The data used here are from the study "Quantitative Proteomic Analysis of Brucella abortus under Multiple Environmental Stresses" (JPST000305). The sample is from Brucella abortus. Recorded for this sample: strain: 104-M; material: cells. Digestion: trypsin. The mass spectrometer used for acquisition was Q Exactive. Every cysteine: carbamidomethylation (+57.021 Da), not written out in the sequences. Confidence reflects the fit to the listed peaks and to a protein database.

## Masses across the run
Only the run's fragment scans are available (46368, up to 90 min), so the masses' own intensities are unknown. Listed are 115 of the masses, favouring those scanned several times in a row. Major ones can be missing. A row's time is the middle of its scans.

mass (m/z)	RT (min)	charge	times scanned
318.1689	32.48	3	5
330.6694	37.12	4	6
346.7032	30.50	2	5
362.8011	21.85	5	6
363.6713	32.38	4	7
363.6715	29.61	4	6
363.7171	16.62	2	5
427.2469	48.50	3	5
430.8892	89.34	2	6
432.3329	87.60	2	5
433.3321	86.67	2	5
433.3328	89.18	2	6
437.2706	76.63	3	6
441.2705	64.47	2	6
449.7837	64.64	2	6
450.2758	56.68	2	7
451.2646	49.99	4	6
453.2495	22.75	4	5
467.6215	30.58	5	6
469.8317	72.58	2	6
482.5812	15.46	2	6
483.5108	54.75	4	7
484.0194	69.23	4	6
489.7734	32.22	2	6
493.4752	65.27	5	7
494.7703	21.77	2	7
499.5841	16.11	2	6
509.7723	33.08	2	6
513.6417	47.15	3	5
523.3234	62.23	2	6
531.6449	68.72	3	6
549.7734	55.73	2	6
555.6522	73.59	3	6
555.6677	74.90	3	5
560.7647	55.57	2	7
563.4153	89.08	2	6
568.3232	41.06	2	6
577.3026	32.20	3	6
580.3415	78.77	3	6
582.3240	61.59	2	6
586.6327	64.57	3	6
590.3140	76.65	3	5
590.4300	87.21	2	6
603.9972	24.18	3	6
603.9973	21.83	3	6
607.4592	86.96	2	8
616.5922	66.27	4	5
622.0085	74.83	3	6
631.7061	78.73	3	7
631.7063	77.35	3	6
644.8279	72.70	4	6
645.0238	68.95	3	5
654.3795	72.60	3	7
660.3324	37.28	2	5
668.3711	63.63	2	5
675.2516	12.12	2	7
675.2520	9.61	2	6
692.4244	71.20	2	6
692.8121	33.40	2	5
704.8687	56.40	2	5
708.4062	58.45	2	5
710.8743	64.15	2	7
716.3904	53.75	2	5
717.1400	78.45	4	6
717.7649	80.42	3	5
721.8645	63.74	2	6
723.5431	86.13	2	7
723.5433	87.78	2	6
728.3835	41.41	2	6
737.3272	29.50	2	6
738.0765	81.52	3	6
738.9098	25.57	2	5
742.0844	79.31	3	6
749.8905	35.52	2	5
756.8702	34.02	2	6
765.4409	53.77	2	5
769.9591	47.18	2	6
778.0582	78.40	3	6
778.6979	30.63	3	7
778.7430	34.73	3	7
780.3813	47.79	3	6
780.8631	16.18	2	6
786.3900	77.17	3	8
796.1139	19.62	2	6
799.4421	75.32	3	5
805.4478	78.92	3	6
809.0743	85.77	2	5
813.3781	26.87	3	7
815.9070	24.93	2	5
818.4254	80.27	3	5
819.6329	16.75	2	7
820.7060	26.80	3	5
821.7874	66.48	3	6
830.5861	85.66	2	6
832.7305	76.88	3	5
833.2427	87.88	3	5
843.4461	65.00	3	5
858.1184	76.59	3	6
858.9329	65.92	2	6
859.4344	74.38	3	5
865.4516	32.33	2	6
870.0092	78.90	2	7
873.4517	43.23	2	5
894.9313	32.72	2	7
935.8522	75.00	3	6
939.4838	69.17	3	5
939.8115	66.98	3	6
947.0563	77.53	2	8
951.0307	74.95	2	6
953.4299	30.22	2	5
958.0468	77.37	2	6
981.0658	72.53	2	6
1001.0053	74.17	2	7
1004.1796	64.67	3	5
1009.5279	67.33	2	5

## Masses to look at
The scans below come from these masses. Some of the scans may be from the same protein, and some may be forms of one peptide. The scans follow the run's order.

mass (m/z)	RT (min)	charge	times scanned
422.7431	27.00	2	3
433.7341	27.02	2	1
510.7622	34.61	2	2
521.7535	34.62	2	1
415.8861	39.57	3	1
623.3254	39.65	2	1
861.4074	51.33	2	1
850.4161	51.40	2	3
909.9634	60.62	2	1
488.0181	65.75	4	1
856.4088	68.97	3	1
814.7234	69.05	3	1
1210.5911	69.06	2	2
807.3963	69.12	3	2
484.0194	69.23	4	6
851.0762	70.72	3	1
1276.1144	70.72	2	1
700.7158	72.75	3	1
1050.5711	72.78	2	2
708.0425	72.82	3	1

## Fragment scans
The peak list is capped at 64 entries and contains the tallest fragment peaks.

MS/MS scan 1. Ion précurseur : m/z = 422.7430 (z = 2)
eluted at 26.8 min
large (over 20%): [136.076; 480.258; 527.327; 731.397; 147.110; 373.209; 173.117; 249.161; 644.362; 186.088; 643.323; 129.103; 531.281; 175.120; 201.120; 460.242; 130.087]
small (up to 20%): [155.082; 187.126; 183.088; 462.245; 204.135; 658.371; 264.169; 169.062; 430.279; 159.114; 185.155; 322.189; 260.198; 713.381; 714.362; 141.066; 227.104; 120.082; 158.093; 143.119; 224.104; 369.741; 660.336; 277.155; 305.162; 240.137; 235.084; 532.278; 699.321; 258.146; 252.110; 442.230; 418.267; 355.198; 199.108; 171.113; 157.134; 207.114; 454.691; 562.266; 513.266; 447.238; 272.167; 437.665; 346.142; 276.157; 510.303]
Candidates:
#1 ISIASPEK (confidence 99%)
Annotated peaks: 129.103 is y1-H2O+, 130.087 is y1-NH3+, 147.110 is y1+, 201.120 is b2+, 258.146 is y2-H2O+, 276.157 is y2+, 355.198 is y3-H2O+, 373.209 is y3+, 442.230 is y4-H2O+, 460.242 is y4+, 513.266 is y5-H2O+, 531.281 is y5+, 644.362 is y6+, 713.381 is y7-H2O+, 714.362 is y7-NH3+, 731.397 is y7+

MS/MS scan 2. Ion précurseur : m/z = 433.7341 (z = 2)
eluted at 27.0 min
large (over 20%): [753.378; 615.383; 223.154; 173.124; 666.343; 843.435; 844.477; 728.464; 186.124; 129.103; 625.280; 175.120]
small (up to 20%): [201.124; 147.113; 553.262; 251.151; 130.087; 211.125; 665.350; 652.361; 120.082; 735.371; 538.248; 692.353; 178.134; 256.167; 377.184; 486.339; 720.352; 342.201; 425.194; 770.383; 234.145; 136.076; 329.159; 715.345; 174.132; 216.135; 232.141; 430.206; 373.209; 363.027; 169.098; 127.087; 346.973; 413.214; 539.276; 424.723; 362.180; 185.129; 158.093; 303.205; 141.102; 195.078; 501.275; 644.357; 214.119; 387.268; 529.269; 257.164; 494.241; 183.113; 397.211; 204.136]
Compared with scan 1, this peptide measures about 21.98 Da heavier. Shared peaks include that scan's b2+ and y1+. Moved by the same mass: scan 1's y5+ to 553.262, y6+ to 666.343, y7+ to 753.378.
Candidates:
#1 ISIASPEK and a sodium ion in place of a proton (+21.982 Da), position not fixed by the fragments (confidence 90%)
Annotated peaks: 129.103 is y1-H2O+, 130.087 is y1-NH3+, 147.113 is y1+, 183.113 is b2-H2O+, 201.124 is b2+, 377.184 is y7++, 424.723 is precursor-H2O++, 553.262 is y5+, 666.343 is y6+, 720.352 is b7+, 735.371 is y7-H2O+, 753.378 is y7+

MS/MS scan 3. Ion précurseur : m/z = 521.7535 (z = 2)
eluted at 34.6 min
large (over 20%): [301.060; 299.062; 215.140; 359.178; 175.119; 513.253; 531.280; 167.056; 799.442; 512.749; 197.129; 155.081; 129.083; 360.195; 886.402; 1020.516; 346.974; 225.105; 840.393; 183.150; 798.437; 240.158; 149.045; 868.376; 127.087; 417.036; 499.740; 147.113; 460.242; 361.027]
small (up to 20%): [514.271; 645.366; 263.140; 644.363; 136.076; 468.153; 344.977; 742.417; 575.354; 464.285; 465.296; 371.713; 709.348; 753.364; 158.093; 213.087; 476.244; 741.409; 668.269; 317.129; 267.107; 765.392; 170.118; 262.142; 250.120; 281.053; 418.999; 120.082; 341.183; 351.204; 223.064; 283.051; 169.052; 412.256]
Candidates:
#1 CGVEVTLSR and a sodium ion in place of a proton (+21.982 Da), position not fixed by the fragments (confidence 40%)
Annotated peaks: 158.093 is y1-NH3+, 175.119 is y1+, 317.129 is b3+, 468.153 is b4+, 512.749 is precursor-H2O++, 513.253 is precursor-H2O++ isotope, 575.354 is y5+, 668.269 is b6+, 709.348 is y6-NH3+

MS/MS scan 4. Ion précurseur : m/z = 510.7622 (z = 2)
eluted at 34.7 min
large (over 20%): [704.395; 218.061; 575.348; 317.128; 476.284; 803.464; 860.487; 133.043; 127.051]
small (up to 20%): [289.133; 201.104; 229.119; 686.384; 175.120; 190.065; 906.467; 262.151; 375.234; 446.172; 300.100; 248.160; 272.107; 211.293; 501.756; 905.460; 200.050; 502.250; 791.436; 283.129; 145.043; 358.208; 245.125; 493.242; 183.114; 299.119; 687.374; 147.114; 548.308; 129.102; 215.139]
Candidates:
#1 CGVEVTLSR (confidence 99%)
Annotated peaks: 133.043 is a1+, 175.120 is y1+, 190.065 is a2+, 200.050 is b2-H2O+, 215.139 is internal TL, 218.061 is b2+, 229.119 is internal VE, 245.125 is y2-NH3+, 262.151 is y2+, 289.133 is a3+, 299.119 is b3-H2O+, 317.128 is b3+, 358.208 is y3-NH3+, 375.234 is y3+, 446.172 is b4+, 476.284 is y4+, 501.756 is precursor-H2O++, 502.250 is precursor-NH3++, 575.348 is y5+, 686.384 is y6-H2O+, 687.374 is y6-NH3+, 704.395 is y6+, 803.464 is y7+, 860.487 is y8+

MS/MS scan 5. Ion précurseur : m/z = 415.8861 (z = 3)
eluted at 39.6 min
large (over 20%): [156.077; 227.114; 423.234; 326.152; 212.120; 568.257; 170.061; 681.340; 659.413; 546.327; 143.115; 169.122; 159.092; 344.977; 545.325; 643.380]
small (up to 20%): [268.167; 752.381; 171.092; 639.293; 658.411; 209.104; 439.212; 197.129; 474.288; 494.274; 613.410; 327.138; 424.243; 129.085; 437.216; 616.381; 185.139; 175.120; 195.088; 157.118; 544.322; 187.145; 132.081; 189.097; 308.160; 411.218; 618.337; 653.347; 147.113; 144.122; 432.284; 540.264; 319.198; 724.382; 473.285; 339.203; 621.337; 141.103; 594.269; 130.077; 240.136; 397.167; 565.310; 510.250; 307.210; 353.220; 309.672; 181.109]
Candidates:
#1 MGHIELAAPVAH (confidence 99%)
Annotated peaks: 156.077 is y1+, 209.104 is y2-H2O+, 212.120 is y4++, 227.114 is y2+, 240.136 is internal AAP, 268.167 is internal APV, 339.203 is internal AAPV, 353.220 is internal LAAP, 411.218 is a4+, 423.234 is y4+, 437.216 is internal GHIE, 439.212 is b4+, 494.274 is y5+, 540.264 is a5+, 565.310 is y6+, 568.257 is b5+, 653.347 is a6+, 681.340 is b6+, 724.382 is a7+, 752.381 is b7+

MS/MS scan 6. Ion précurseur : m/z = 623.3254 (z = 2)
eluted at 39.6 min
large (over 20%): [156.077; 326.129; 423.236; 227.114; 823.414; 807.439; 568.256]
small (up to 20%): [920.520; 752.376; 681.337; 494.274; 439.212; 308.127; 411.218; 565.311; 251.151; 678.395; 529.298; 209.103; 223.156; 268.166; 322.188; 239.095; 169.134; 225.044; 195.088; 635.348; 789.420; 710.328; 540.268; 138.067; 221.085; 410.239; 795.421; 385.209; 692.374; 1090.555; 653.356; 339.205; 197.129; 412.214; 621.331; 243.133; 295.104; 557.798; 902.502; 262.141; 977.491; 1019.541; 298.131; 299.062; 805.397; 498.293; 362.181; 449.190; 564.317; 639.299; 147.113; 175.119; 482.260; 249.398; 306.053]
Same neutral mass as scan 5, in a different charge state and at about the same time. The peaks in common include that scan's b5+, b6+, b7+, y1+, y2+, y4+, y5+ and y6+.
Candidates:
#1 MGHIELAAPVAH (confidence 99%)
Annotated peaks: 138.067 is y1-H2O+, 156.077 is y1+, 169.134 is internal PV-CO, 195.088 is internal GH, 197.129 is internal PV, 209.103 is y2-H2O+, 223.156 is internal HI-CO, 227.114 is y2+, 243.133 is internal IE, 251.151 is internal HI, 268.166 is internal APV, 298.131 is a3+, 326.129 is b3+, 339.205 is internal AAPV, 385.209 is internal ELAA, 411.218 is a4+, 412.214 is b8++, 423.236 is y4+, 439.212 is b4+, 494.274 is y5+, 529.298 is y10++, 557.798 is y11++, 565.311 is y6+, 568.256 is b5+, 678.395 is y7+, 681.337 is b6+, 752.376 is b7+, 789.420 is y8-H2O+, 795.421 is a8+, 805.397 is b8-H2O+, 807.439 is y8+, 823.414 is b8+, 902.502 is y9-H2O+, 920.520 is y9+, 1019.541 is b10+

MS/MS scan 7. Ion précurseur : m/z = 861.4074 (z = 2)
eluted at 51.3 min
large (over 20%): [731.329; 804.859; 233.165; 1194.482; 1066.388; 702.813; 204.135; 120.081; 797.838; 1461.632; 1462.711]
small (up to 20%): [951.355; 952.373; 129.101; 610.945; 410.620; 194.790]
Candidates:
#1 IFGPIKDYECLCGK with a sodium ion in place of a proton (+21.982 Da) (unlocalised) (confidence 90%)
Annotated peaks: 120.081 is imm. F, 129.101 is y1-H2O+, 204.135 is y2+, 233.165 is a2+, 702.813 is y11++, 731.329 is y12++, 804.859 is y13++, 951.355 is y7+, 1066.388 is y8+, 1194.482 is y9+, 1461.632 is y12+

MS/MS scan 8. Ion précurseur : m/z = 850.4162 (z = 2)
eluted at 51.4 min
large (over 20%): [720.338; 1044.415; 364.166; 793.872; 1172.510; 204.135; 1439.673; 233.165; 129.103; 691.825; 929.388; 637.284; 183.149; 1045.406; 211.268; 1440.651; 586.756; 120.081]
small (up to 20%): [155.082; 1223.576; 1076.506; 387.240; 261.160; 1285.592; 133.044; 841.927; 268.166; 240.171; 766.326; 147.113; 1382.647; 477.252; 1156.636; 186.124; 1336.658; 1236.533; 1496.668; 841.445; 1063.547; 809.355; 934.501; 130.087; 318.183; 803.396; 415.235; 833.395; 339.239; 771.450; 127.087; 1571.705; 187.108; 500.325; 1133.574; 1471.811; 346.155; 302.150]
Compared with scan 7, the neutral mass is about 21.98 Da lighter. Recurring here: that scan's y2+. Moved by the same mass, divided by the ion's charge: scan 7's y7+ to 929.388, y8+ to 1044.415, y9+ to 1172.510, y11++ to 691.825, y12+ to 1439.673.
Candidates:
#1 IFGPIKDYECLCGK (confidence 99%)
Annotated peaks: 120.081 is imm. F, 127.087 is internal GP-CO, 129.103 is y1-H2O+, 130.087 is y1-NH3+, 133.044 is imm. C(cam), 147.113 is y1+, 155.082 is internal GP, 186.124 is y2-H2O+, 187.108 is y2-NH3+, 204.135 is y2+, 233.165 is a2+, 261.160 is b2+, 268.166 is internal GPI, 302.150 is internal FGP, 318.183 is b3+, 339.239 is internal PIK, 346.155 is y3-H2O+, 364.166 is y3+, 387.240 is a4+, 415.235 is b4+, 477.252 is y4+, 586.756 is y9++, 637.284 is y5+, 691.825 is y11++, 720.338 is y12++, 766.326 is y6+, 771.450 is b7+, 793.872 is y13++, 929.388 is y7+, 934.501 is b8+, 1044.415 is y8+, 1063.547 is b9+, 1172.510 is y9+, 1223.576 is b10+, 1285.592 is y10+, 1336.658 is b11+, 1382.647 is y11+, 1439.673 is y12+

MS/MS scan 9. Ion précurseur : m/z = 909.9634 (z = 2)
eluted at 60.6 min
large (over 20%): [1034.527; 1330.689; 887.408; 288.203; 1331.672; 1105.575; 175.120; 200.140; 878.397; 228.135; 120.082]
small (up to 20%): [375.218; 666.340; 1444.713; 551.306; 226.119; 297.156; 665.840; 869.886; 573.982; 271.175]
Candidates:
#1 NLFNPQAPAQTFDSIR (confidence 90%)
Annotated peaks: 120.082 is imm. F, 175.120 is y1+, 200.140 is a2+, 226.119 is internal PQ, 228.135 is b2+, 271.175 is y2-NH3+, 288.203 is y2+, 297.156 is internal PQA, 665.840 is y12++, 666.340 is y12++ isotope, 1034.527 is y9+, 1105.575 is y10+, 1330.689 is y12+, 1444.713 is b13+

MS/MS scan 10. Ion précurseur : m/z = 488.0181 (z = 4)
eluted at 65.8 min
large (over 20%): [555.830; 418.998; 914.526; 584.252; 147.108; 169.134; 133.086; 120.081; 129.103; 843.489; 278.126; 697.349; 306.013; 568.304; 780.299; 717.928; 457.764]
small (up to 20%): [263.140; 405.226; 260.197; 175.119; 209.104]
Candidates:
#1 M[+15.9949]GHIELAAPVAHIWFLK (confidence 90%)
Annotated peaks: 120.081 is imm. F, 129.103 is y1-H2O+, 209.104 is internal AH, 260.197 is y2+, 278.126 is b3-CH4SO+, 405.226 is internal PVAH, 457.764 is y7++, 555.830 is y9++, 584.252 is b5+, 843.489 is y6+, 914.526 is y7+

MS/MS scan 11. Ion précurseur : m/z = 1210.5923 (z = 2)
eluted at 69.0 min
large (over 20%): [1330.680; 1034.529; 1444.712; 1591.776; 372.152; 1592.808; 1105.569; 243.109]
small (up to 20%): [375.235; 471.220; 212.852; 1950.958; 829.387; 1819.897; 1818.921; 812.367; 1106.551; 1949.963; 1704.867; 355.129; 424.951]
Relative to scan 9, this peptide measures about 601.26 Da heavier. Shared peaks include that scan's y9+, y10+ and y12+. Shifted by that mass: scan 9's b2+ to 829.387 (b7+ here).
Candidates:
#1 NQEVMNLFNPQAPAQTFDSIR (confidence 99%)
Annotated peaks: 243.109 is b2+, 355.129 is b3-NH3+, 372.152 is b3+, 375.235 is y3+, 471.220 is b4+, 812.367 is b7-NH3+, 829.387 is b7+, 1034.529 is y9+, 1105.569 is y10+, 1330.680 is y12+, 1444.712 is y13+, 1591.776 is y14+, 1704.867 is y15+, 1818.921 is y16+, 1949.963 is y17+, 1950.958 is y17+ isotope

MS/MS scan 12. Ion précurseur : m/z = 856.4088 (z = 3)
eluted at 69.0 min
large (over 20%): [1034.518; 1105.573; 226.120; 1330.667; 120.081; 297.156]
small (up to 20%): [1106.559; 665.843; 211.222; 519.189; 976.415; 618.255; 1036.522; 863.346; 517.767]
Compared with scan 11, the neutral mass is about 147.03 Da heavier. Recurring here: scan 11's y9+, y10+ and y12+. Moved by the same mass: that scan's b3+ to 519.189 (b4+ here), b4+ to 618.255 (b5+ here), b7+ to 976.415 (b8+ here).
Candidates:
#1 M[+15.9949]NQEVMNLFNPQAPAQTFDSIR (confidence 90%)
Annotated peaks: 120.081 is imm. F, 226.120 is internal PQ, 297.156 is internal PQA, 517.767 is y9++, 519.189 is b4+, 618.255 is b5+, 665.843 is y12++, 863.346 is b7+, 976.415 is b8+, 1034.518 is y9+, 1105.573 is y10+, 1330.667 is y12+

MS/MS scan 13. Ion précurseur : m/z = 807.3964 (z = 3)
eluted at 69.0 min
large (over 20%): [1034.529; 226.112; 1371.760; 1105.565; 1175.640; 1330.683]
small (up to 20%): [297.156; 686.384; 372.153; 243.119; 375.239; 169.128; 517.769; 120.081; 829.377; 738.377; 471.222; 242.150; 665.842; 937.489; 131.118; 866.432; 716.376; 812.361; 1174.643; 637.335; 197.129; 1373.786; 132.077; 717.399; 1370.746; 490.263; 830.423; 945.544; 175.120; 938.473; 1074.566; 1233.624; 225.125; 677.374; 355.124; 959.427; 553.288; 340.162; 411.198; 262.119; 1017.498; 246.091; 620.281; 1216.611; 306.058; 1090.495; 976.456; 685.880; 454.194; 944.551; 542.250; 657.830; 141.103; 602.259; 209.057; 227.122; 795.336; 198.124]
The same neutral mass as scan 11, at another charge and at about the same time. Recurring here: scan 11's b3+, b4+, b7+, y3+, y9+, y10+ and y12+.
Candidates:
#1 NQEVMNLFNPQAPAQTFDSIR (confidence 99%)
Annotated peaks: 120.081 is imm. F, 175.120 is y1+, 246.091 is internal MN, 262.119 is internal FN, 297.156 is internal PQA, 340.162 is internal NPQ, 355.124 is b3-NH3+, 372.153 is b3+, 375.239 is y3+, 411.198 is internal NPQA, 454.194 is b4-NH3+, 471.222 is b4+, 490.263 is y4+, 517.769 is y9++, 553.288 is y10++, 602.259 is b5+, 637.335 is y5+, 665.842 is y12++, 738.377 is y6+, 812.361 is b7-NH3+, 829.377 is b7+, 866.432 is y7+, 937.489 is y8+, 959.427 is b8-NH3+, 976.456 is b8+, 1017.498 is y9-NH3+, 1034.529 is y9+, 1090.495 is b9+, 1105.565 is y10+, 1216.611 is y11-NH3+, 1233.624 is y11+, 1330.683 is y12+

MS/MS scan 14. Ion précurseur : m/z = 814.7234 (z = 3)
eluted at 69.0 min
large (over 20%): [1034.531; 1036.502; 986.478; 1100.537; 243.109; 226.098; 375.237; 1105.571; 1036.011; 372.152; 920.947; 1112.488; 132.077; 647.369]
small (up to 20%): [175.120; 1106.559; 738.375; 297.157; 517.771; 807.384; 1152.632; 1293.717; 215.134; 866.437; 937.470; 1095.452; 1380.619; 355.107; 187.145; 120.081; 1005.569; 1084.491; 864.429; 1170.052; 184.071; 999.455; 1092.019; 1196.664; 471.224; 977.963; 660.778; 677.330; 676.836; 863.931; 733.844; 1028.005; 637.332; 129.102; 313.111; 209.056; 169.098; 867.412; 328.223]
Candidates: no confident match

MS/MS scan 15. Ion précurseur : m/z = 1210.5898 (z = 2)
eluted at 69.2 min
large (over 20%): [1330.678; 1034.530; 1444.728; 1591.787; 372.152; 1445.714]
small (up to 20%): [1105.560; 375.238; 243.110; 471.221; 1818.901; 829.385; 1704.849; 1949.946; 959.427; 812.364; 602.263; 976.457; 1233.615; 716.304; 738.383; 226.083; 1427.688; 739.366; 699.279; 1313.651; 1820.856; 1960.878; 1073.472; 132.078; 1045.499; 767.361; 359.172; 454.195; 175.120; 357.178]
Same neutral mass as scan 13, at another charge and at about the same time. Recurring here: scan 13's b8+, y1+, y3+, y6+, y9+, y10+, y11+ and y12+.
Candidates:
#1 NQEVMNLFNPQAPAQTFDSIR (confidence 99%)
Annotated peaks: 175.120 is y1+, 226.083 is b2-NH3+, 243.110 is b2+, 357.178 is internal QEV, 359.172 is internal FNP, 372.152 is b3+, 375.238 is y3+, 454.195 is b4-NH3+, 471.221 is b4+, 602.263 is b5+, 699.279 is b6-NH3+, 716.304 is b6+, 738.383 is y6+, 812.364 is b7-NH3+, 829.385 is b7+, 959.427 is b8-NH3+, 976.457 is b8+, 1034.530 is y9+, 1073.472 is b9-NH3+, 1105.560 is y10+, 1233.615 is y11+, 1313.651 is y12-NH3+, 1330.678 is y12+, 1427.688 is y13-NH3+, 1444.728 is y13+, 1591.787 is y14+, 1704.849 is y15+, 1818.901 is y16+, 1949.946 is y17+

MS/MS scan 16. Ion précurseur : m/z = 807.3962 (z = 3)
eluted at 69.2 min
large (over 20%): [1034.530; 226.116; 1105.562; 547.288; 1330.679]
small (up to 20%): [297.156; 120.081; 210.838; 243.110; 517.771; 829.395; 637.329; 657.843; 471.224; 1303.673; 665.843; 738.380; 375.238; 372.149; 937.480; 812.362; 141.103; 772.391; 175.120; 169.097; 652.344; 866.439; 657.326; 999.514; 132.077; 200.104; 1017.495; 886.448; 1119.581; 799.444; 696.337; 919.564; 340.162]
The same precursor as scan 13 and at about the same time. Shared peaks include that scan's y6+, y7+, y8+, y9+, y9++, y10+, y12+ and y12++.
Candidates:
#1 NQEVMNLFNPQAPAQTFDSIR (confidence 99%)
Annotated peaks: 120.081 is imm. F, 141.103 is internal AP-CO, 169.097 is internal AP, 175.120 is y1+, 200.104 is internal QA, 243.110 is b2+, 297.156 is internal PQA, 340.162 is internal NPQ, 372.149 is b3+, 375.238 is y3+, 471.224 is b4+, 517.771 is y9++, 637.329 is y5+, 657.326 is y12-NH3++, 665.843 is y12++, 738.380 is y6+, 812.362 is b7-NH3+, 829.395 is b7+, 866.439 is y7+, 937.480 is y8+, 1017.495 is y9-NH3+, 1034.530 is y9+, 1105.562 is y10+, 1330.679 is y12+

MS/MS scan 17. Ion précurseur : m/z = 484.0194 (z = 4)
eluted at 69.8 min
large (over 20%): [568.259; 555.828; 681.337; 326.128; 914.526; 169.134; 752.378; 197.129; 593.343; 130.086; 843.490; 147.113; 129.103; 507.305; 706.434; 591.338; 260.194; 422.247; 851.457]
Relative to scan 10, this peptide measures about 15.99 Da lighter. Recurring here: that scan's y2+, y6+, y7+ and y9++. Shifted by that mass: that scan's b5+ to 568.259.
Candidates:
#1 MGHIELAAPVAHIWFLK (confidence 99%)
Annotated peaks: 129.103 is y1-H2O+, 130.086 is y1-NH3+, 147.113 is y1+, 169.134 is internal PV-CO, 197.129 is internal PV, 260.194 is y2+, 326.128 is b3+, 422.247 is y6++, 507.305 is y8++, 555.828 is y9++, 568.259 is b5+, 591.338 is y10++, 593.343 is y4+, 681.337 is b6+, 706.434 is y5+, 752.378 is b7+, 843.490 is y6+, 914.526 is y7+

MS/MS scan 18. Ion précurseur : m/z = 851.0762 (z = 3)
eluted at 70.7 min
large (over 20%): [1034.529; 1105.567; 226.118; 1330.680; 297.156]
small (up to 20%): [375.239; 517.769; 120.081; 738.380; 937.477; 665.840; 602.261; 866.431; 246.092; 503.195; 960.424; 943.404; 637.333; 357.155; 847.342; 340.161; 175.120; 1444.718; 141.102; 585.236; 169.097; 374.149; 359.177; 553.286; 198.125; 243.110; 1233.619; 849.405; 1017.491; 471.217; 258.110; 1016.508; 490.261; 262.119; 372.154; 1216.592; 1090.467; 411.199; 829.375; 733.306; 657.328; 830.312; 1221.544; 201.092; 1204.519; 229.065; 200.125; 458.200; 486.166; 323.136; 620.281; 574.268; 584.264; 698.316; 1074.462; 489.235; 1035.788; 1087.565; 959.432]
Relative to scan 12, this peptide measures about 16.00 Da lighter. Recurring here: that scan's y9+, y9++, y10+, y12+ and y12++. Shifted by that mass: that scan's b4+ to 503.195, b5+ to 602.261, b7+ to 847.342, b8+ to 960.424.
Candidates:
#1 MNQEVMNLFNPQAPAQTFDSIR (confidence 99%)
Annotated peaks: 120.081 is imm. F, 141.102 is internal AP-CO, 169.097 is internal AP, 175.120 is y1+, 198.125 is internal PQ-CO, 226.118 is internal PQ, 229.065 is b2-NH3+, 243.110 is internal NQ, 246.092 is b2+, 258.110 is internal QE, 262.119 is internal FN, 297.156 is internal PQA, 340.161 is internal NPQ, 359.177 is internal MNL, 372.154 is internal NQE, 374.149 is b3+, 375.239 is y3+, 411.199 is internal NPQA, 486.166 is b4-NH3+, 490.261 is y4+, 503.195 is b4+, 517.769 is y9++, 553.286 is y10++, 574.268 is a5+, 585.236 is b5-NH3+, 602.261 is b5+, 637.333 is y5+, 657.328 is y12-NH3++, 665.840 is y12++, 733.306 is b6+, 738.380 is y6+, 830.312 is b7-NH3+, 847.342 is b7+, 849.405 is y7-NH3+, 866.431 is y7+, 937.477 is y8+, 943.404 is b8-NH3+, 960.424 is b8+, 1016.508 is y9-H2O+, 1017.491 is y9-NH3+, 1034.529 is y9+, 1087.565 is y10-H2O+, 1090.467 is b9-NH3+, 1105.567 is y10+, 1204.519 is b10-NH3+, 1216.592 is y11-NH3+, 1221.544 is b10+, 1233.619 is y11+, 1330.680 is y12+, 1444.718 is y13+

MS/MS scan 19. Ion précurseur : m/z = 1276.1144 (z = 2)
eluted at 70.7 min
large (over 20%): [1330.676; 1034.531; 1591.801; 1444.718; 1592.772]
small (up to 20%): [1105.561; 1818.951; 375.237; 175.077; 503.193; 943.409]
The same neutral mass as scan 18, at another charge and at about the same time. Recurring here: scan 18's b4+, y3+, y9+, y10+, y12+ and y13+.
Candidates:
#1 MNQEVMNLFNPQAPAQTFDSIR (confidence 90%)
Annotated peaks: 375.237 is y3+, 503.193 is b4+, 943.409 is b8-NH3+, 1034.531 is y9+, 1105.561 is y10+, 1330.676 is y12+, 1444.718 is y13+, 1591.801 is y14+

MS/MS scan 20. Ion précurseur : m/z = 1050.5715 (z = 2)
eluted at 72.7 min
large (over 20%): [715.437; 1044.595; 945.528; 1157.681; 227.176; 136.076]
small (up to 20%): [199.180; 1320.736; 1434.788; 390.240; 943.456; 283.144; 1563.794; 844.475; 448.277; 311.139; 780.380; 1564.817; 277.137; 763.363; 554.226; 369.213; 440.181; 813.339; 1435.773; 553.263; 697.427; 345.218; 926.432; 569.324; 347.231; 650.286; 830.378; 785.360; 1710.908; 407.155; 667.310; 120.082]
Candidates:
#1 ILYFENYIVTEPGLTSLK (confidence 99%)
Annotated peaks: 120.082 is imm. F, 136.076 is imm. Y, 199.180 is a2+, 227.176 is b2+, 283.144 is internal YF-CO, 311.139 is internal YF, 347.231 is y3+, 369.213 is internal PGLT, 390.240 is b3+, 407.155 is internal ENY, 440.181 is internal YFE, 448.277 is y4+, 554.226 is internal YFEN, 697.427 is y7-H2O+, 715.437 is y7+, 763.363 is b6-NH3+, 844.475 is y8+, 926.432 is b7-NH3+, 943.456 is b7+, 945.528 is y9+, 1044.595 is y10+, 1157.681 is y11+, 1320.736 is y12+, 1434.788 is y13+, 1710.908 is y15+

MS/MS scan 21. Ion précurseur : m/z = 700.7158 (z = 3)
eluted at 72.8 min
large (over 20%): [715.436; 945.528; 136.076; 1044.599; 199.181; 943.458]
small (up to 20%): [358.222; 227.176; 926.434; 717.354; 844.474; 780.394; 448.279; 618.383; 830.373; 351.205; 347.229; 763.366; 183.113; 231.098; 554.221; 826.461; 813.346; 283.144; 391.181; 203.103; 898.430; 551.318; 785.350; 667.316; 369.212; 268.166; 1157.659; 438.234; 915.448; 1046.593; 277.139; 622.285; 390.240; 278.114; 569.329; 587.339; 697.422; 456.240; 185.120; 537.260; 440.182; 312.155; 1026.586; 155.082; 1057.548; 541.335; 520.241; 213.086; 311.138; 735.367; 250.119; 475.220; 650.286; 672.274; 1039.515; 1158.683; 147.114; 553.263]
The same neutral mass as scan 20, in a different charge state and at about the same time. The peaks in common include that scan's b3+, b7+, y3+, y4+, y7+, y8+, y9+ and y10+.
Candidates:
#1 ILYFENYIVTEPGLTSLK (confidence 99%)
Annotated peaks: 136.076 is imm. Y, 147.114 is y1+, 155.082 is internal PG, 199.181 is a2+, 203.103 is internal TE-CO, 213.086 is internal TE-H2O, 227.176 is b2+, 231.098 is internal TE, 250.119 is internal NY-CO, 268.166 is internal PGL, 278.114 is internal NY, 283.144 is internal YF-CO, 311.138 is internal YF, 347.229 is y3+, 358.222 is y7++, 369.212 is internal PGLT, 390.240 is b3+, 440.182 is internal YFE, 448.279 is y4+, 520.241 is internal ENYI, 553.263 is internal LYFE, 569.329 is internal PGLTSL, 618.383 is y6+, 697.422 is y7-H2O+, 715.436 is y7+, 763.366 is b6-NH3+, 780.394 is b6+, 826.461 is y8-H2O+, 844.474 is y8+, 926.434 is b7-NH3+, 943.458 is b7+, 945.528 is y9+, 1026.586 is y10-H2O+, 1039.515 is b8-NH3+, 1044.599 is y10+

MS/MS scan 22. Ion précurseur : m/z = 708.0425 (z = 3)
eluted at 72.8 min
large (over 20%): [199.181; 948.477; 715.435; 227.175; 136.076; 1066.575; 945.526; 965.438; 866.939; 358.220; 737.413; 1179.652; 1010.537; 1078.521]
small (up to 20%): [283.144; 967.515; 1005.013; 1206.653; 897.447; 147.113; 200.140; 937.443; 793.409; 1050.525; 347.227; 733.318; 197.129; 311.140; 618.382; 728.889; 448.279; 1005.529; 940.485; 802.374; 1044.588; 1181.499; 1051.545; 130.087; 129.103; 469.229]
Candidates: no confident match

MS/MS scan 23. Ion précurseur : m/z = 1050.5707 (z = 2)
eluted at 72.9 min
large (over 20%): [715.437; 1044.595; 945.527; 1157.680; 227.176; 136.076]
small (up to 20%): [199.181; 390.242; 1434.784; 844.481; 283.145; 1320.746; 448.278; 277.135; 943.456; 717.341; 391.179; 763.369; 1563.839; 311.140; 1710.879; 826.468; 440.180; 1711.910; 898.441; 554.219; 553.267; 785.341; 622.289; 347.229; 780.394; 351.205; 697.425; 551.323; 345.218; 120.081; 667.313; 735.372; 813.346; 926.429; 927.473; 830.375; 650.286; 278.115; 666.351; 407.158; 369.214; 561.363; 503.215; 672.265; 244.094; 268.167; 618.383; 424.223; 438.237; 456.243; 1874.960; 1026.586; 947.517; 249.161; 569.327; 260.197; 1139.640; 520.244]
Same neutral mass as scan 21, at another charge and at about the same time. Recurring here: that scan's b7+, y3+, y4+, y6+, y7+, y8+, y9+ and y10+.
Candidates:
#1 ILYFENYIVTEPGLTSLK (confidence 99%)
Annotated peaks: 120.081 is imm. F, 136.076 is imm. Y, 199.181 is a2+, 227.176 is b2+, 244.094 is internal EN, 260.197 is y2+, 268.167 is internal PGL, 278.115 is internal NY, 283.145 is internal YF-CO, 311.140 is internal YF, 347.229 is y3+, 369.214 is internal PGLT, 390.242 is b3+, 407.158 is internal ENY, 424.223 is internal LYF, 440.180 is internal YFE, 448.278 is y4+, 456.243 is internal PGLTS, 520.244 is internal ENYI, 553.267 is internal LYFE, 561.363 is y5+, 569.327 is internal PGLTSL, 618.383 is y6+, 666.351 is b5+, 697.425 is y7-H2O+, 715.437 is y7+, 763.369 is b6-NH3+, 780.394 is b6+, 826.468 is y8-H2O+, 844.481 is y8+, 926.429 is b7-NH3+, 943.456 is b7+, 945.527 is y9+, 1026.586 is y10-H2O+, 1044.595 is y10+, 1157.680 is y11+, 1320.746 is y12+, 1434.784 is y13+, 1563.839 is y14+

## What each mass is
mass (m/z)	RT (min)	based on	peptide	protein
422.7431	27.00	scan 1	ISIASPEK	rpoC
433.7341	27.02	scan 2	ISIASPEK with a sodium ion in place of a proton (+21.982 Da) (unlocalised)	rpoC
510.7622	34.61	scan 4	CGVEVTLSR	rpoC
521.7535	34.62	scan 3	CGVEVTLSR + a sodium ion in place of a proton (+21.982 Da) (site open) (only a guess)	rpoC, if the peptide is right
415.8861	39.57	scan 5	MGHIELAAPVAH	rpoC
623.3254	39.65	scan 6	MGHIELAAPVAH	rpoC
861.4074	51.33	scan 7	IFGPIKDYECLCGK + a sodium ion in place of a proton (+21.982 Da) (site open)	rpoC
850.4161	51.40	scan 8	IFGPIKDYECLCGK	rpoC
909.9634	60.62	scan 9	NLFNPQAPAQTFDSIR	rpoC
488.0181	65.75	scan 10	M[+15.9949]GHIELAAPVAHIWFLK	rpoC
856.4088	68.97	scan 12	M[+15.9949]NQEVMNLFNPQAPAQTFDSIR	rpoC
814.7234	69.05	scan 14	unassigned	-
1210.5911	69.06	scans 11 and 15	NQEVMNLFNPQAPAQTFDSIR	rpoC
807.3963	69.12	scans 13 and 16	NQEVMNLFNPQAPAQTFDSIR	rpoC
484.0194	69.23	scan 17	MGHIELAAPVAHIWFLK	rpoC
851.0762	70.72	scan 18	MNQEVMNLFNPQAPAQTFDSIR	rpoC
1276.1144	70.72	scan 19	MNQEVMNLFNPQAPAQTFDSIR	rpoC
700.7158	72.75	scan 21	ILYFENYIVTEPGLTSLK	rpoC
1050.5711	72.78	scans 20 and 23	ILYFENYIVTEPGLTSLK	rpoC
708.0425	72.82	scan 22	unassigned	-

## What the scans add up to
- Scans 1, 2, 4, 5, 6, 7, 8, 9, 10, 11, 12, 13, 15, 16, 17, 18, 19, 20, 21 and 23: 9 peptides of DNA-directed RNA polymerase subunit beta' (rpoC, Q57CP9). These scans cover residues 1-30, 62-75, 89-97, 103-119 and 139-156 of its 1400 residues. Scan 3 may belong here too.